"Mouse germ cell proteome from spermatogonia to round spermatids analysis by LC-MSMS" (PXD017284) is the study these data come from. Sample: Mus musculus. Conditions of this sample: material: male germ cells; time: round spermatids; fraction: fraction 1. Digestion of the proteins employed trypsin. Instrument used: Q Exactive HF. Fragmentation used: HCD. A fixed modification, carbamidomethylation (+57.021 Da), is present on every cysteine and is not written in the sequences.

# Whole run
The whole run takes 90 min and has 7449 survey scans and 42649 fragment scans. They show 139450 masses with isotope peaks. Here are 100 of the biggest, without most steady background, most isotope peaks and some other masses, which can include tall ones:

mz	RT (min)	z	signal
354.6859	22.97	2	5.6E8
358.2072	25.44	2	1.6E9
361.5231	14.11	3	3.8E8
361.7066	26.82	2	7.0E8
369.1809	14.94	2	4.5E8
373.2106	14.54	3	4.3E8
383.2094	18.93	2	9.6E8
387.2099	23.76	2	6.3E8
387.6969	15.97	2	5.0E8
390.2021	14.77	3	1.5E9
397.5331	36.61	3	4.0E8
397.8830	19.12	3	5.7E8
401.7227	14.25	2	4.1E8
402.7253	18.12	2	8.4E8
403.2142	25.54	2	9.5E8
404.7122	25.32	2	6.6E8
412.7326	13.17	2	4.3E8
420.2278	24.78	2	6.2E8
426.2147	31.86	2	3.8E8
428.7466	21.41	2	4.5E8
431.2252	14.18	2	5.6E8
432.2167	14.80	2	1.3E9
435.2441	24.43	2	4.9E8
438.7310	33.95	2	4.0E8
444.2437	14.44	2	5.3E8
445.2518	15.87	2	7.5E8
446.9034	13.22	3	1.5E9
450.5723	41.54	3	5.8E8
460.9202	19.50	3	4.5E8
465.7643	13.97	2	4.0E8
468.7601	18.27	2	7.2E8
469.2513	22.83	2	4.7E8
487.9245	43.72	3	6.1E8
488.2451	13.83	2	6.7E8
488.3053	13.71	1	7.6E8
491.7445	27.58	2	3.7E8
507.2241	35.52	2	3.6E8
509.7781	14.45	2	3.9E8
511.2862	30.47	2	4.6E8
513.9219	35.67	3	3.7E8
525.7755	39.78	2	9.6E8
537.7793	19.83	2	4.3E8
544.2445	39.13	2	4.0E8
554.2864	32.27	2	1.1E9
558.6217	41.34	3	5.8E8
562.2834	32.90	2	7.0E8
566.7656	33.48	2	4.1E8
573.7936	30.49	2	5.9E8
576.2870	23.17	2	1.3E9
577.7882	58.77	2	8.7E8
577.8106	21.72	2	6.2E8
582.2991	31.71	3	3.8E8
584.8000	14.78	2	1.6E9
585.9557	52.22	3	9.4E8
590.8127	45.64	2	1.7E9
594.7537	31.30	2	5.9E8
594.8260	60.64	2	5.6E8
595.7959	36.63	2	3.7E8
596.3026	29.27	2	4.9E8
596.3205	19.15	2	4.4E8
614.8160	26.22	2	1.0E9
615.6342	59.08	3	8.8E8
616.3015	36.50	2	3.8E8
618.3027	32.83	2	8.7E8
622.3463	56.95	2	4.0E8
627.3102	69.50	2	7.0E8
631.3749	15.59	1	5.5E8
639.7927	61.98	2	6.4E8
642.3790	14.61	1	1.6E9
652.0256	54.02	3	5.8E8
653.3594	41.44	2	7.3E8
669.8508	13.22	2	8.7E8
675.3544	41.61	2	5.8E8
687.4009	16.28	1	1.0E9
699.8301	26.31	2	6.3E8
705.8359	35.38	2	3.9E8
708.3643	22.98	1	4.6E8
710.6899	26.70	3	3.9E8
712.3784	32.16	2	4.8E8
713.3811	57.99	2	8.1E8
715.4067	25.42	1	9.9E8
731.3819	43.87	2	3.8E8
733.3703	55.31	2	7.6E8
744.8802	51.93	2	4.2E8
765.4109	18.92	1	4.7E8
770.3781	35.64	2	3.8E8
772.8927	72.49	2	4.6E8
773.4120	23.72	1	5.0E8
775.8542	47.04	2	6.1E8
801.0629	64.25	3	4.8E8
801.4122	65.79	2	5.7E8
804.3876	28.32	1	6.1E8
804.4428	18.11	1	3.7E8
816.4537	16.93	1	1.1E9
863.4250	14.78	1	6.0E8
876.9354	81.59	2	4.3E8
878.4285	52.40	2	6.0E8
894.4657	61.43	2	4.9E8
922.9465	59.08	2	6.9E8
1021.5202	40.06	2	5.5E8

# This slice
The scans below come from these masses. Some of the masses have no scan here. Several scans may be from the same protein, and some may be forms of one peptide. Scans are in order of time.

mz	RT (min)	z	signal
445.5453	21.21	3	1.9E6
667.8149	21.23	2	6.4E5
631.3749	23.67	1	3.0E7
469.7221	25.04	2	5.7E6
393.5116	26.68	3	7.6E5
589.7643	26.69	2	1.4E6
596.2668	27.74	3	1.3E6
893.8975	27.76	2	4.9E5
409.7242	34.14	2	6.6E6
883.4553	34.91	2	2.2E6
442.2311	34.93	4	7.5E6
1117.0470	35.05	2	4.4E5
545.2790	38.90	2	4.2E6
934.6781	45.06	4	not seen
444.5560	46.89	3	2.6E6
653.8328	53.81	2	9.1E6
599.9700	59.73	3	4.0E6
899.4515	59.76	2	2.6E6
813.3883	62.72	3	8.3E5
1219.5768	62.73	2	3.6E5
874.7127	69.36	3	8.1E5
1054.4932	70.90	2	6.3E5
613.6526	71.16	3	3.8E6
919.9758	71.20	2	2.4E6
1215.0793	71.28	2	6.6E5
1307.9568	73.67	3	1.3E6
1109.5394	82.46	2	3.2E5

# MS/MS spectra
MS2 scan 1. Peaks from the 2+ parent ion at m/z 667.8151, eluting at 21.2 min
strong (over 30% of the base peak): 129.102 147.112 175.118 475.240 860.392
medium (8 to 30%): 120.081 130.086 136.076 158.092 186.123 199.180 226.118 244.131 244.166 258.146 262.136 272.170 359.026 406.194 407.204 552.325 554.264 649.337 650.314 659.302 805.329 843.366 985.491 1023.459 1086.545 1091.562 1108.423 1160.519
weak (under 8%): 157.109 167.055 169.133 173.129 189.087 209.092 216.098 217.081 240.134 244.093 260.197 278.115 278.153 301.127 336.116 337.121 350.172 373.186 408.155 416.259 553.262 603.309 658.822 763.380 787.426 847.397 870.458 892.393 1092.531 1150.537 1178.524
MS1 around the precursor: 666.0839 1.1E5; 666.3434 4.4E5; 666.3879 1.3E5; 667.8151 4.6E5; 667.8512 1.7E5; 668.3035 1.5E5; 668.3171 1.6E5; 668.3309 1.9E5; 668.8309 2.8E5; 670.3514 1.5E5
Best candidate: RSEQLMDYHR
Est. probability: 99%
Other contenders: none
Protein: Cilia- and flagella-associated protein 97 (Cfap97, Q6ZPR1)
Assignments: y(1) at 175.118, b(7) at 860.392, y(3) at 475.240, precursor-NH3^2 at 659.302, imm. Y at 136.076, b(7)-NH3 at 843.366, y(1)-NH3 at 158.092, b(8) at 1023.459, b(9) at 1160.519, y(9) at 1178.524, y(1)-H2O at 157.109, b(3) at 373.186

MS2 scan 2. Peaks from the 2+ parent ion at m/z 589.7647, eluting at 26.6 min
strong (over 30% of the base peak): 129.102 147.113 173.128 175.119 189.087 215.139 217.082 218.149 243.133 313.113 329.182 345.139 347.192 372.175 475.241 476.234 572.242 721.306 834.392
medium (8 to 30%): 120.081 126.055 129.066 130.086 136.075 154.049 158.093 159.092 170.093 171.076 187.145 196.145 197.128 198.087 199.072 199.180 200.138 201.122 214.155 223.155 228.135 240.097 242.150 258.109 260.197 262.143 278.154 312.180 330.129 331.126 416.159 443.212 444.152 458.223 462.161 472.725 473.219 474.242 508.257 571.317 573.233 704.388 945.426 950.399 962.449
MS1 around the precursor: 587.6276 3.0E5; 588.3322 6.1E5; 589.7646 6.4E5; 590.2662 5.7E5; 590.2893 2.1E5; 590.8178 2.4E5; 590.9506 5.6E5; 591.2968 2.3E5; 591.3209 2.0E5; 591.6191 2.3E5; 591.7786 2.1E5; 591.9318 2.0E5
Compared with scan 1, the neutral mass is about 156.10 Da lighter. Recurring here: that scan's y(1) and y(3). Moved by the same mass: that scan's b(3) to 217.082 (b(2) here).
Best candidate: SEQLMDYHR
Est. probability: 99%
Other contenders: none
Protein: Cilia- and flagella-associated protein 97 (Cfap97, Q6ZPR1)
Assignments: y(5) at 721.306, y(1) at 175.119, y(3) at 475.241, a(2) at 189.087, y(6) at 834.392, b(2) at 217.082, b(3) at 345.139, b(5)-NH3 at 572.242, y(7) at 962.449, b(4) at 458.223, imm. Y at 136.075, y(7)-H2O^2 at 472.725, y(2) at 312.180, y(7)-NH3 at 945.426, y(7)-NH3^2 at 473.219, internal DYH at 416.159, y(1)-NH3 at 158.093, b(2)-H2O at 199.072

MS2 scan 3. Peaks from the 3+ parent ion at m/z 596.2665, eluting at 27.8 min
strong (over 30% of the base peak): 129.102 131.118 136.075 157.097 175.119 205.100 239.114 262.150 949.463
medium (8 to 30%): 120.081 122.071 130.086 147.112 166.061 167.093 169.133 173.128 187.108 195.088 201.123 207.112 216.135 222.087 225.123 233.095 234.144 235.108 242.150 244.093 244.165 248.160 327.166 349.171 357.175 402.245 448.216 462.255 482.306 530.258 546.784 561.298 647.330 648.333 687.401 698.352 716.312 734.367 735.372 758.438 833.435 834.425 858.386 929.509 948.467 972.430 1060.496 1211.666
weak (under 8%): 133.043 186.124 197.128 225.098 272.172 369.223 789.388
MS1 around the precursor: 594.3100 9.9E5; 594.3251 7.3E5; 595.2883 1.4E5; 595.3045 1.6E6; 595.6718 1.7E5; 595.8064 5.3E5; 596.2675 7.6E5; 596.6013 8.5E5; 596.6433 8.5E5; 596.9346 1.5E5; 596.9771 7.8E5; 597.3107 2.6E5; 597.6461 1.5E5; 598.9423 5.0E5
Best candidate: THSFENVNCHLADSR
Est. probability: 99%
Other contenders: none
Protein: DENN domain-containing protein 4C (Dennd4c, A6H8H2)
Assignments: y(2) at 262.150, b(2) at 239.114, y(1) at 175.119, imm. F at 120.081, y(5) at 561.298, y(8) at 972.430, y(4) at 448.216, y(6) at 698.352, y(7) at 858.386, imm. C(cam) at 133.043

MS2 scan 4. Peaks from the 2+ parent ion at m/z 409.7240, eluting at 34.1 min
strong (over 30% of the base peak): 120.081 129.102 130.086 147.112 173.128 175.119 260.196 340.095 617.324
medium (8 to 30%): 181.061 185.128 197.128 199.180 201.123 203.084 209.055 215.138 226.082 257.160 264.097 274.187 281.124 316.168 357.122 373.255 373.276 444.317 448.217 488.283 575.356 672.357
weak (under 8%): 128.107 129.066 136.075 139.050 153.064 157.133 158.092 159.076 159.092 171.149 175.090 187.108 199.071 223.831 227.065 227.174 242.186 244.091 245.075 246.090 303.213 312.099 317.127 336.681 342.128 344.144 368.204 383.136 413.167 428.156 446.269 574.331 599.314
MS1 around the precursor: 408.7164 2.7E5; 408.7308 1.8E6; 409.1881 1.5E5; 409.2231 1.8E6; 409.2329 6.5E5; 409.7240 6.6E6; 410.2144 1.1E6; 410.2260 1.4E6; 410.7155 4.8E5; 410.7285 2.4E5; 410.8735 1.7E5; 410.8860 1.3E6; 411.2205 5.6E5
Best candidate: ENMALLK
Est. probability: 99%
Other contenders: none
Protein: Cilia- and flagella-associated protein 97 (Cfap97, Q6ZPR1)
Assignments: y(1) at 147.112, y(2) at 260.196, y(1)-NH3 at 130.086, y(1)-H2O at 129.102, y(4) at 444.317, b(3)-H2O at 357.122, y(5) at 575.356, b(2)-H2O at 226.082, y(3) at 373.276, internal MAL at 316.168, y(2)-H2O at 242.186, b(4)-H2O at 428.156, internal NMA at 317.127, b(2) at 244.091, b(2)-NH3 at 227.065

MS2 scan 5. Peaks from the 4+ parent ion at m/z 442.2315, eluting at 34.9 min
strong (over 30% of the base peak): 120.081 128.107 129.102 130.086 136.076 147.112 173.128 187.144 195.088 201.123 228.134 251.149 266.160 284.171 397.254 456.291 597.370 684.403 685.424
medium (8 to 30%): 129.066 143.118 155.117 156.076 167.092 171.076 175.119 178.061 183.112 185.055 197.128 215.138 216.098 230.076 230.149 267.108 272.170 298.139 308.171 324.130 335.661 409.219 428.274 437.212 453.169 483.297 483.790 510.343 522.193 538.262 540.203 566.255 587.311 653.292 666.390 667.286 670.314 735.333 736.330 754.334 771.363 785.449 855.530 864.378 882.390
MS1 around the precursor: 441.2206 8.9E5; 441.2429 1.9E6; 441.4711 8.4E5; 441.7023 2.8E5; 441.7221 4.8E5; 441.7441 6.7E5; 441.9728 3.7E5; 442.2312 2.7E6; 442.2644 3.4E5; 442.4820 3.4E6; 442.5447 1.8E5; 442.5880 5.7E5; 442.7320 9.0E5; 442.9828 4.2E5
Best candidate: VTLGHEESQTSSLLHK
Est. probability: 99%
Other contenders: none
Protein: Protein chibby homolog 2 (Cby2, Q32MG2)
Assignments: y(2) at 284.171, y(1)-H2O at 129.102, a(2) at 173.128, y(6) at 684.403, y(5) at 597.370, b(2) at 201.123, y(2)-H2O at 266.160, y(1) at 147.112, y(1)-NH3 at 130.086, y(3) at 397.254, y(7) at 785.449, internal GHE at 324.130, internal GHEE at 453.169, y(4) at 510.343, internal TLGH at 409.219, internal LGH at 308.171, b(2)-H2O at 183.112, internal LGHE at 437.212, y(6)-H2O at 666.390

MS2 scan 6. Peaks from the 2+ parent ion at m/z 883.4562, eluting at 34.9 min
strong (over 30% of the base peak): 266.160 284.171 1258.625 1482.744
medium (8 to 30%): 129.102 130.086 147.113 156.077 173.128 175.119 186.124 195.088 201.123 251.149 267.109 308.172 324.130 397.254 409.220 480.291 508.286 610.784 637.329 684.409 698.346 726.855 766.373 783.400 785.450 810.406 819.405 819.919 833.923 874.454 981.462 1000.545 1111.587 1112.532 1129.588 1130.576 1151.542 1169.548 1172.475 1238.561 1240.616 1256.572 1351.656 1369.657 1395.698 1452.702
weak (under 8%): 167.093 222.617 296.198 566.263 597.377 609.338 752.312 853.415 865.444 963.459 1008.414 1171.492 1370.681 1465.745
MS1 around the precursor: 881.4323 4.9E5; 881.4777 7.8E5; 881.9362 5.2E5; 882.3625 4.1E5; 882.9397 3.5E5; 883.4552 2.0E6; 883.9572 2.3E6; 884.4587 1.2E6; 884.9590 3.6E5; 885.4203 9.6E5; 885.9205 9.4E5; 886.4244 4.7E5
The same neutral mass as scan 5, in a different charge state and at about the same time. The peaks in common include scan 5's b(2), y(1), y(2), y(3), y(5), y(6) and y(7).
Best candidate: VTLGHEESQTSSLLHK
Est. probability: 99%
Other contenders: none
Protein: Protein chibby homolog 2 (Cby2, Q32MG2)
Assignments: y(2) at 284.171, y(2)-H2O at 266.160, y(11) at 1258.625, b(14) at 1482.744, y(10) at 1129.588, a(5) at 480.291, y(12)^2 at 698.346, b(6) at 637.329, precursor-H2O^2 at 874.454, b(5) at 508.286, y(3) at 397.254, y(9) at 1000.545, y(13)^2 at 726.855, y(14)^2 at 783.400, y(1)-H2O at 129.102, y(1) at 147.113, b(7) at 766.373, internal LH at 251.149, b(13)-H2O at 1351.656, internal GH at 195.088, b(2) at 201.123, b(13) at 1369.657, y(7) at 785.450, y(13) at 1452.702, internal GHE at 324.130, y(15)^2 at 833.923, b(11) at 1169.548, b(12)-H2O at 1238.561, y(11)-H2O at 1240.616, a(2) at 173.128, b(12) at 1256.572, internal HE at 267.109, b(9) at 981.462, y(6) at 684.409, b(11)-H2O at 1151.542, b(15)^2 at 810.406, internal TLGH at 409.220, y(1)-NH3 at 130.086, y(12) at 1395.698, internal LGH at 308.172, y(5) at 597.377, b(9)-H2O at 963.459, a(6) at 609.338, b(3)-H2O at 296.198, internal GH-CO at 167.093

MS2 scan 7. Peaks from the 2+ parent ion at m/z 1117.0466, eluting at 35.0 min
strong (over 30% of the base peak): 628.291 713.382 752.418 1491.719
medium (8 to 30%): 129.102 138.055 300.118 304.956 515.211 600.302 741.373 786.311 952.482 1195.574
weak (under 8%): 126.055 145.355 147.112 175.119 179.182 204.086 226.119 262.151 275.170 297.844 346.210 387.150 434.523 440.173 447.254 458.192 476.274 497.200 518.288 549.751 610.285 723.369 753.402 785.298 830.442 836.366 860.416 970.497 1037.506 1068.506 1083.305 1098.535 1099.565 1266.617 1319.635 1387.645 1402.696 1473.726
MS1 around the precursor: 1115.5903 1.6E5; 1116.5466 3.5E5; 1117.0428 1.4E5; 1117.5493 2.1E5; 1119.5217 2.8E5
Best candidate: LPSDSAGIPQAGGEAEPHATAAGK via the M+1 peak
Est. probability: 90%
Other contenders: none
Protein: Zinc finger and BTB domain-containing protein 18 (Zbtb18, Q9WUK6)
Assignments: y(16) at 1491.719, b(7) at 628.291, y(8) at 752.418, a(8) at 713.382, b(8) at 741.373, internal PSDSAG at 515.211, internal PSD at 300.118, y(10) at 952.482, y(13) at 1195.574, y(1)-H2O at 129.102, y(14) at 1266.617, b(7)-H2O at 610.285, internal PQ at 226.119, internal PSDS at 387.150, b(8)-H2O at 723.369, y(16)-H2O at 1473.726, y(1) at 147.112, y(3) at 275.170, y(5) at 447.254, b(11) at 1037.506, y(6) at 518.288, y(4) at 346.210

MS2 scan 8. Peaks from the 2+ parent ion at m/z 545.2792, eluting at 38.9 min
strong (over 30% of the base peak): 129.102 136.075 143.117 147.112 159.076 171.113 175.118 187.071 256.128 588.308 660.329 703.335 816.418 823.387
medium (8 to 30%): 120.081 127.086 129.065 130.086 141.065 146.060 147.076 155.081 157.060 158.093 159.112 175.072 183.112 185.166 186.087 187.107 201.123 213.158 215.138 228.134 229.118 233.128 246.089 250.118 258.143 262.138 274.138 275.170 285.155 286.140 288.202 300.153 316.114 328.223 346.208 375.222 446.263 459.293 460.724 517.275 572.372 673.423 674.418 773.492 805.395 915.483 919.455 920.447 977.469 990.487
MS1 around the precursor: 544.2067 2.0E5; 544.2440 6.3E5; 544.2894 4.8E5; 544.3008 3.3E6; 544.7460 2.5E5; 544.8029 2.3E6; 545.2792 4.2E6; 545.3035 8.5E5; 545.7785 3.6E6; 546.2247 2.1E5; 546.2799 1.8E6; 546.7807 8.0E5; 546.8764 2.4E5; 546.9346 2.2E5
Best candidate: SSVLDANLDR
Est. probability: 99%
Other contenders: none
Protein: Cilia- and flagella-associated protein 97 (Cfap97, Q6ZPR1)
Assignments: y(6) at 703.335, y(7) at 816.418, y(1) at 175.118, y(5) at 588.308, b(3)-H2O at 256.128, b(2) at 175.072, a(2) at 147.076, y(8) at 915.483, b(3) at 274.138, y(1)-NH3 at 158.093, y(4) at 517.275, b(2)-H2O at 157.060, internal LDA at 300.153
Likely co-fragmented peptide: LGPYNEELR (2+), giving b(2) at 171.113, y(2) at 288.202, y(5) at 660.329, y(6) at 823.387, y(7) at 920.447, y(8) at 977.469

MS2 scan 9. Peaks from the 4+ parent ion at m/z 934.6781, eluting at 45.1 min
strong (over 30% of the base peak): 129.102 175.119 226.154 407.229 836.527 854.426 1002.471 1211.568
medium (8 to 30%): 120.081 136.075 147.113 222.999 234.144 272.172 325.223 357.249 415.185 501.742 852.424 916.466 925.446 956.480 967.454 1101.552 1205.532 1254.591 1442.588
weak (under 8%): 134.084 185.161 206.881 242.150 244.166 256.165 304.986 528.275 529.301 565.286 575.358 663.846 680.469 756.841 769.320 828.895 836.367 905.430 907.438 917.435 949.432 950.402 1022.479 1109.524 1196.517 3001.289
Best candidate: EESHNSGLLPDQSTNHSSPFEDPKVPPTTQEDSK via the M+1 peak
Est. probability: 55%
Other contenders: none
Protein: Protein chibby homolog 2 (Cby2, Q32MG2), if the peptide is right
Assignments: y(9) at 1002.471, y(1)-H2O at 129.102, internal PKV at 325.223, y(1) at 147.113, y(9)^2 at 501.742, y(10) at 1101.552, b(9) at 967.454, y(2) at 234.144, imm. F at 120.081, y(12)^2 at 663.846, b(9)-H2O at 949.432, b(22)-NH3^2 at 1196.517, b(8)-H2O at 836.367, y(8) at 905.430

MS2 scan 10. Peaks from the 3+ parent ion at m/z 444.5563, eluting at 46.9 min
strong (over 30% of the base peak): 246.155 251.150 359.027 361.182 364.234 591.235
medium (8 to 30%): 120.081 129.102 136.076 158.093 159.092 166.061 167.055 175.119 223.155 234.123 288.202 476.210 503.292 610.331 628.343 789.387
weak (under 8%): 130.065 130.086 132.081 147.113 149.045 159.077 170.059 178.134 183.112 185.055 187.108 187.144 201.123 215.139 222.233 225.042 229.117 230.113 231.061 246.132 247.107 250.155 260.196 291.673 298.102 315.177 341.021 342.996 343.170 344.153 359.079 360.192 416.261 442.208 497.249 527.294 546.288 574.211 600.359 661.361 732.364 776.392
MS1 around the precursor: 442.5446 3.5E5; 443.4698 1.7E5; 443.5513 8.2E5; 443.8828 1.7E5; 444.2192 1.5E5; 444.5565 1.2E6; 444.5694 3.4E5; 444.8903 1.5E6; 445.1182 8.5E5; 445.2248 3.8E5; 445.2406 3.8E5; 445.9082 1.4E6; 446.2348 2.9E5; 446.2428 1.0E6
Best candidate: unassigned

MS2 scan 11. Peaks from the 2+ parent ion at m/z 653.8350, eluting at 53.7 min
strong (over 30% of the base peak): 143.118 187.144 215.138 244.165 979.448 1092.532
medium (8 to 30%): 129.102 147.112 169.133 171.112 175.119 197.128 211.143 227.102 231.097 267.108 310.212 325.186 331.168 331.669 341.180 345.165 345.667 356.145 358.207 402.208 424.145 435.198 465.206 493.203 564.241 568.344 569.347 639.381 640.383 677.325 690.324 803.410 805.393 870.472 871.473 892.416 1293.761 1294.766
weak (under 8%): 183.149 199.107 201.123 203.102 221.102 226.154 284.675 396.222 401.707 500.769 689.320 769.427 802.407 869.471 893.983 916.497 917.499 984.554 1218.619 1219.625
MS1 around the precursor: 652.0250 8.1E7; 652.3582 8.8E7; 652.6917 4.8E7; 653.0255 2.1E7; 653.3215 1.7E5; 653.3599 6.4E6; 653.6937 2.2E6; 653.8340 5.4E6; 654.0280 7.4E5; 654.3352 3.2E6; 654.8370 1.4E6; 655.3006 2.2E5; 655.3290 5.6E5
Best candidate: TLLSSQLEMER
Est. probability: 99%
Other contenders: none
Protein: TATA element modulatory factor (Tmf1, B9EKI3)
Assignments: a(2) at 187.144, y(8) at 979.448, b(2) at 215.138, y(9) at 1092.532, y(7) at 892.416, y(5) at 677.325, y(1) at 175.119, y(4) at 564.241, b(2)-H2O at 197.128, b(3)-H2O at 310.212, y(3) at 435.198

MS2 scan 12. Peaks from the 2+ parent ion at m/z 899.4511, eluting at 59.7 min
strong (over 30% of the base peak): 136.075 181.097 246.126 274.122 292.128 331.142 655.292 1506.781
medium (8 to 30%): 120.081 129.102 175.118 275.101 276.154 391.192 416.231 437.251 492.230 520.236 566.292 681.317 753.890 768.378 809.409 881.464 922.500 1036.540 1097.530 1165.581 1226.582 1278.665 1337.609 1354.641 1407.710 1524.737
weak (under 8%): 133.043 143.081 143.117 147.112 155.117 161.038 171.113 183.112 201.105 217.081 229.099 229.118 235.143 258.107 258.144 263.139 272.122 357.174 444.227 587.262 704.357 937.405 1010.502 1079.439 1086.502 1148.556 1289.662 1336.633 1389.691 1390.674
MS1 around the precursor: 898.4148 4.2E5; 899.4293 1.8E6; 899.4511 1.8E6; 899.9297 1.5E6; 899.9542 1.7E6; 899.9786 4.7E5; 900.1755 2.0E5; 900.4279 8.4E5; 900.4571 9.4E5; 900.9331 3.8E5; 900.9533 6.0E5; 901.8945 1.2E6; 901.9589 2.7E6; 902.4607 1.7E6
Best candidate: YQVELENLKDEYVR
Est. probability: 99%
Other contenders: none
Protein: TATA element modulatory factor (Tmf1, B9EKI3)
Assignments: b(2) at 292.128, imm. Y at 136.075, y(12) at 1506.781, b(2)-H2O at 274.122, y(9) at 1165.581, y(11) at 1407.710, y(10) at 1278.665, y(6) at 809.409, y(8) at 1036.540, b(3) at 391.192, y(4) at 566.292, y(1) at 175.118, y(12)^2 at 753.890, y(5) at 681.317, b(2)-NH3 at 275.101, b(4) at 520.236, y(7) at 922.500, y(3) at 437.251, internal YV-CO at 235.143, internal QVE at 357.174, y(11)-NH3 at 1390.674, y(11)^2 at 704.357, internal VE at 229.118, internal YV at 263.139, y(9)-NH3 at 1148.556, y(11)-H2O at 1389.691

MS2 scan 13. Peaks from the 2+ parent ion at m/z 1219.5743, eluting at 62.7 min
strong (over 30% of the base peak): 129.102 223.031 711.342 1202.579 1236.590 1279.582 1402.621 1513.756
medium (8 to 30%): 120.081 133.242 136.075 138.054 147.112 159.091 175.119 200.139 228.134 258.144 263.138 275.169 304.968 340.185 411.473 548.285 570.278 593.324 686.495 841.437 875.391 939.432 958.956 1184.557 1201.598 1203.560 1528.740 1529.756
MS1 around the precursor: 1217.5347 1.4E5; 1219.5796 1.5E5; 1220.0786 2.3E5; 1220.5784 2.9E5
Best candidate: KPQESSAIEMTPIEADYSWQK
Est. probability: 90%
Other contenders: none
Protein: DENN domain-containing protein 4C (Dennd4c, A6H8H2)
Assignments: b(11) at 1202.579, y(10) at 1236.590, y(1)-H2O at 129.102, y(5) at 711.342, y(2)-NH3 at 258.144, imm. W at 159.091, b(11)-H2O at 1184.557, b(8) at 841.437, y(4) at 548.285, y(2) at 275.169, imm. Y at 136.075, y(1) at 147.112, internal PIE at 340.185, b(5) at 570.278

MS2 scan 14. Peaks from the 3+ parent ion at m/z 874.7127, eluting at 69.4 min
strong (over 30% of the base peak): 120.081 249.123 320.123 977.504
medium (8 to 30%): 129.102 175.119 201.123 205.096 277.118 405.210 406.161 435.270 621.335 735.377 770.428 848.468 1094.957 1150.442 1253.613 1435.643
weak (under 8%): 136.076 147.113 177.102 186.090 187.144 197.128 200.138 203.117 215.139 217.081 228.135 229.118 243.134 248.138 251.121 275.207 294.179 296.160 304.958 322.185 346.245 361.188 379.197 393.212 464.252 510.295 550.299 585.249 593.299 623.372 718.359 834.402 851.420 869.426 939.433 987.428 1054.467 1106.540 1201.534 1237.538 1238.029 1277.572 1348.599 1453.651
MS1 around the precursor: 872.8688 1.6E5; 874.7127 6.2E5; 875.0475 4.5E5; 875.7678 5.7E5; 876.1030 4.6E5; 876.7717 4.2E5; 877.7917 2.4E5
Best candidate: FGDISEGEVDHSFFDSDFEDAKK via the M+1 peak
Est. probability: 99%
Other contenders: none
Protein: Cilia- and flagella-associated protein 97 (Cfap97, Q6ZPR1)
Assignments: imm. F at 120.081, b(3) at 320.123, y(1)-H2O at 129.102, y(19)^2 at 1094.957, b(2) at 205.096, y(12) at 1435.643, y(1) at 147.113, y(3) at 346.245, y(8) at 939.433, a(2) at 177.102, y(22)^2 13C at 1238.029, y(11) at 1348.599, y(2) at 275.207, y(10) at 1201.534, y(7)-H2O at 834.402, y(9) at 1054.467, y(22)^2 at 1237.538

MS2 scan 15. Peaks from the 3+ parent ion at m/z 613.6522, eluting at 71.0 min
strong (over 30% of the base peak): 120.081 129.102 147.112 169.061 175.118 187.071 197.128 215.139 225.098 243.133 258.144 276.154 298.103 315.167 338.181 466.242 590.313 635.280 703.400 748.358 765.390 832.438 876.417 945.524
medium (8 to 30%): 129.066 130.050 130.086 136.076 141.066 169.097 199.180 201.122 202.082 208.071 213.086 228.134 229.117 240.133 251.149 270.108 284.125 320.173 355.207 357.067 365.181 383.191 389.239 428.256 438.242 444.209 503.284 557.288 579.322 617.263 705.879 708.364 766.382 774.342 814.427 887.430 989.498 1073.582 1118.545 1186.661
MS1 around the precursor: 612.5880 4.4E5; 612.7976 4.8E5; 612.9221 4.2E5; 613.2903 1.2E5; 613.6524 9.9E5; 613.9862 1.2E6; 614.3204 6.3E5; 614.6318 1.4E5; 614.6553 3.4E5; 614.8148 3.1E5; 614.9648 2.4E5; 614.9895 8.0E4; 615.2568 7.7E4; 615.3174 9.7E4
Best candidate: EGEISHLQLEISNLEK
Est. probability: 99%
Other contenders: none
Protein: TATA element modulatory factor (Tmf1, B9EKI3)
Assignments: y(5) at 590.313, internal SH at 225.098, b(8)-H2O at 876.417, y(6) at 703.400, y(7) at 832.438, b(2)-H2O at 169.061, internal ISH at 338.181, y(8) at 945.524, y(1)-H2O at 129.102, internal EI-CO at 215.139, b(7)-H2O at 748.358, y(1) at 147.112, b(6)-H2O at 635.280, internal EI at 243.133, b(3)-H2O at 298.103, y(2) at 276.154, internal SHLQ at 466.242, y(2)-H2O at 258.144, internal ISN at 315.167, b(2) at 187.071, internal SN at 202.082, y(3) at 389.239, y(1)-NH3 at 130.086, y(4) at 503.284, y(9) at 1073.582, y(7)-H2O at 814.427, b(10)-H2O at 1118.545, internal IS at 201.122, b(9)-H2O at 989.498, internal HL at 251.149, internal EISN at 444.209, b(7) at 766.382, y(10) at 1186.661, y(12)^2 at 705.879, internal NL at 228.134, internal ISH-H2O at 320.173

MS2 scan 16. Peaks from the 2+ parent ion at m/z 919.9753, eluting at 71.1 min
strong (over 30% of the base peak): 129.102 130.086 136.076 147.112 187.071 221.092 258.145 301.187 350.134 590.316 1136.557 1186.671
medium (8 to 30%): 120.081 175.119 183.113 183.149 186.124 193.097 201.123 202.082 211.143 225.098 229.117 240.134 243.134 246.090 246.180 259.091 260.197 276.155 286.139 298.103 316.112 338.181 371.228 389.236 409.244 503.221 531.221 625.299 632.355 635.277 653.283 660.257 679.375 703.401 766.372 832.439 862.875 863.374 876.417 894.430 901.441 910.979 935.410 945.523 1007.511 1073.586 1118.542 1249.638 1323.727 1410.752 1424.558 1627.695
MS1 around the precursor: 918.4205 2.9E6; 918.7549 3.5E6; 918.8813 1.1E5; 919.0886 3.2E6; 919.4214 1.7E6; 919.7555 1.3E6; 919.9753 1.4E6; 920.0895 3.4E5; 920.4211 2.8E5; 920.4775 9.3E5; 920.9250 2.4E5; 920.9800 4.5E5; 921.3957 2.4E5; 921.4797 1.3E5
Same neutral mass as scan 15, in a different charge state and at about the same time. Shared peaks include scan 15's y(2), y(3), y(5), y(6), y(7), y(8), y(9) and y(10).
Best candidate: EGEISHLQLEISNLEK
Est. probability: 99%
Other contenders: none
Protein: TATA element modulatory factor (Tmf1, B9EKI3)
Assignments: y(1) at 147.112, y(1)-H2O at 129.102, y(1)-NH3 at 130.086, b(10) at 1136.557, b(2) at 187.071, y(2)-H2O at 258.145, y(10) at 1186.671, y(5) at 590.316, b(7) at 766.372, y(3) at 389.236, y(9) at 1073.586, b(8) at 894.430, y(2) at 276.155, b(6) at 653.283, b(3) at 316.112, internal IS at 201.123, b(6)-H2O at 635.277, precursor-H2O^2 at 910.979, y(8) at 945.523, y(12) at 1410.752, internal IS-H2O at 183.113, internal SH at 225.098, b(9) at 1007.511, y(7) at 832.439, y(11) at 1323.727, b(10)-H2O at 1118.542, b(11) at 1249.638, internal EI at 243.134, b(8)-H2O at 876.417, y(6) at 703.401, y(3)-H2O at 371.228, internal SN at 202.082, b(3)-H2O at 298.103, internal ISH at 338.181

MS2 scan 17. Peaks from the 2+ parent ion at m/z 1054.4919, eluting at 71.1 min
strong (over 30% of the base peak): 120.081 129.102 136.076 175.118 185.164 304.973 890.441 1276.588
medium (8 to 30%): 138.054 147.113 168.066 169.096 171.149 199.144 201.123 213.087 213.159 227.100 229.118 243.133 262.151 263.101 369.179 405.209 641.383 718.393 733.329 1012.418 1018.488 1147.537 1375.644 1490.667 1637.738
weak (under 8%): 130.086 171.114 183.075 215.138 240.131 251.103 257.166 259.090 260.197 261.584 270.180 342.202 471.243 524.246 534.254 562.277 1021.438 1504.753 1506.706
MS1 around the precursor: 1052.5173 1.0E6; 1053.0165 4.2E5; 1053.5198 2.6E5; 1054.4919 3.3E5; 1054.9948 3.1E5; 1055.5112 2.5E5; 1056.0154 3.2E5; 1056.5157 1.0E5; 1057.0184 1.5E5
Best candidate: VLEEFDVEEQPGTMLESR
Est. probability: 99%
Other contenders: none
Protein: Pyridine nucleotide-disulfide oxidoreductase domain-containing protein 1 (Pyroxd1, Q3TMV7)
Assignments: y(8) at 890.441, y(11) at 1276.588, y(1) at 175.118, imm. F at 120.081, a(2) at 185.164, internal VE-CO at 201.123, y(10) at 1147.537, y(9) at 1018.488, b(2) at 213.159, y(13) at 1490.667, internal LE at 243.133, y(12) at 1375.644, internal VE at 229.118, y(14) at 1637.738, y(2) at 262.151, internal FD at 263.101, b(6) at 733.329, b(4) at 471.243, internal LE-CO at 215.138, internal EE at 259.090, b(3) at 342.202

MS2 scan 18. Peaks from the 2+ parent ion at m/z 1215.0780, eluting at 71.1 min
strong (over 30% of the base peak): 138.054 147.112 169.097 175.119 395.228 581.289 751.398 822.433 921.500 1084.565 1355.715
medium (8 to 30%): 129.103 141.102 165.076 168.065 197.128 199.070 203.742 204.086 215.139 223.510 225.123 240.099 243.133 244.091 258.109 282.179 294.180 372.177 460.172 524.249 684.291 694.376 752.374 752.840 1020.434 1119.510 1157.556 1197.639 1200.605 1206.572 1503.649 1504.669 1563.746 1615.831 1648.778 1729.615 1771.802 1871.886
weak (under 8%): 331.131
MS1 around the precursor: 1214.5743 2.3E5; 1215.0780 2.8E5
Best candidate: ELEQDSENQGTIYVAGIGETFK via the M+1 peak
Est. probability: 99%
Other contenders: none
Protein: RNA exonuclease 5 (Rexo5, A0A1Z1GHX5)
Assignments: y(8) at 822.433, y(5) at 581.289, y(10) at 1084.565, y(7) at 751.398, y(9) at 921.500, y(13) at 1355.715, y(3) at 395.228, y(1) at 147.112, a(2) at 215.139, b(2) at 243.133, y(2) at 294.180, y(11) at 1197.639, y(1)-H2O at 129.103, internal QD at 244.091, internal EQ-H2O at 240.099, b(2)-H2O at 225.123, y(6) at 694.376, b(3) at 372.177, internal EQ at 258.109

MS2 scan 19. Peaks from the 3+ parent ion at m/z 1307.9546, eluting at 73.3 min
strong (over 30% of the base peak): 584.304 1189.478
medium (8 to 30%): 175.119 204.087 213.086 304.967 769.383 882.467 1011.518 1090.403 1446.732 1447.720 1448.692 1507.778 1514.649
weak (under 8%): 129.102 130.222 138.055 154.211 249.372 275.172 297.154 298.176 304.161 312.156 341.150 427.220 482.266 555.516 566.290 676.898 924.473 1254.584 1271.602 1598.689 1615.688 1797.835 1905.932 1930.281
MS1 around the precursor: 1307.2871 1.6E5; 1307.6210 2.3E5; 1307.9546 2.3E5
Best candidate: TGDYHESEGNVPDITPLSTPDVSPAQSLELGQPPDQK via the M+3 peak
Est. probability: 90%
Other contenders: none
Protein: Cilia- and flagella-associated protein 97 (Cfap97, Q6ZPR1)
Assignments: y(5) at 584.304, b(11) at 1189.478, y(14) at 1507.778, internal PD at 213.086, y(7) at 769.383, b(10) at 1090.403, b(14) at 1514.649, y(9) at 1011.518, y(8) at 882.467, b(15) at 1615.688, y(5)-H2O at 566.290, y(2) at 275.172, y(1)-H2O at 129.102, internal PAQ at 297.154, internal PDIT at 427.220, internal VPD at 312.156, internal PLS at 298.176

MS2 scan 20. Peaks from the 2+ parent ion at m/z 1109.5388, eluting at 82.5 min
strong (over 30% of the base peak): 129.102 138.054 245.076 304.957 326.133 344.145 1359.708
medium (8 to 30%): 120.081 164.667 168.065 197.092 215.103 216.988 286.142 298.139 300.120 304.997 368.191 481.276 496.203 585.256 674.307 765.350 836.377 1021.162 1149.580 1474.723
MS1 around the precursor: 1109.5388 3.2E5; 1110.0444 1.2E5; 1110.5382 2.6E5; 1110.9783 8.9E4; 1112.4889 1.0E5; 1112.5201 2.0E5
Best candidate: EDVETGLDPLSLLATECVEK
Est. probability: 90%
Other contenders: none
Protein: DENN domain-containing protein 4C (Dennd4c, A6H8H2)
Assignments: y(12) at 1359.708, b(3)-H2O at 326.133, y(1)-H2O at 129.102, b(2) at 245.076, b(3) at 344.145, y(10) at 1149.580, y(13) at 1474.723, y(7) at 836.377, y(6) at 765.350

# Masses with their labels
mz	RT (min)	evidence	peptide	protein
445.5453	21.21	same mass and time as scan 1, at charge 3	RSEQLMDYHR	Cfap97
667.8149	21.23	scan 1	RSEQLMDYHR	Cfap97
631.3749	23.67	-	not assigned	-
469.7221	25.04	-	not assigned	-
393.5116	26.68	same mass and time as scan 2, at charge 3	SEQLMDYHR	Cfap97
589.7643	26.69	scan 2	SEQLMDYHR	Cfap97
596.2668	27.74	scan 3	THSFENVNCHLADSR	Dennd4c
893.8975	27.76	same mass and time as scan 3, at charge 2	THSFENVNCHLADSR	Dennd4c
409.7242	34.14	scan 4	ENMALLK	Cfap97
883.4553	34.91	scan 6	VTLGHEESQTSSLLHK	Cby2
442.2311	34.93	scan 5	VTLGHEESQTSSLLHK	Cby2
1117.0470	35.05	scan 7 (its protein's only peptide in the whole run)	LPSDSAGIPQAGGEAEPHATAAGK via the M+1 peak	Zbtb18 (rests on one peptide)
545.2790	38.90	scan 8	SSVLDANLDR	Cfap97
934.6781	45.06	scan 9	EESHNSGLLPDQSTNHSSPFEDPKVPPTTQEDSK via the M+1 peak (uncertain)	Cby2, if the peptide is right
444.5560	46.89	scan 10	not assigned	-
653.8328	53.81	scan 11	TLLSSQLEMER	Tmf1
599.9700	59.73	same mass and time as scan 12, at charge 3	YQVELENLKDEYVR	Tmf1
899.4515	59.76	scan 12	YQVELENLKDEYVR	Tmf1
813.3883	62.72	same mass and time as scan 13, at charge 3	KPQESSAIEMTPIEADYSWQK	Dennd4c
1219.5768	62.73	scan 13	KPQESSAIEMTPIEADYSWQK	Dennd4c
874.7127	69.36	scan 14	FGDISEGEVDHSFFDSDFEDAKK via the M+1 peak	Cfap97
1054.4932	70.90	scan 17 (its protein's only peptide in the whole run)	VLEEFDVEEQPGTMLESR	Pyroxd1 (rests on one peptide)
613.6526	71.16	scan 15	EGEISHLQLEISNLEK	Tmf1
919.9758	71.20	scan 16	EGEISHLQLEISNLEK	Tmf1
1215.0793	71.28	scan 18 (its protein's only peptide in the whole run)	ELEQDSENQGTIYVAGIGETFK via the M+1 peak	Rexo5 (rests on one peptide)
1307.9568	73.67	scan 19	TGDYHESEGNVPDITPLSTPDVSPAQSLELGQPPDQK via the M+3 peak	Cfap97
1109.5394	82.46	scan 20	EDVETGLDPLSLLATECVEK	Dennd4c

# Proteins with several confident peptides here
- Scans 1, 2, 4, 8, 14 and 19: 6 peptides of Cilia- and flagella-associated protein 97 (Cfap97, Q6ZPR1). These scans cover residues 4-26, 252-288, 332-341, 447-453 and 466-475 of its 541 residues.
- Scans 3, 13 and 20: 3 peptides of DENN domain-containing protein 4C (Dennd4c, A6H8H2). These scans cover residues 532-552, 1094-1108 and 1192-1211 of its 1906 residues.
- Scans 11, 12, 15 and 16: 3 peptides of TATA element modulatory factor (Tmf1, B9EKI3). These scans cover residues 864-877, 887-897 and 995-1010 of its 1091 residues.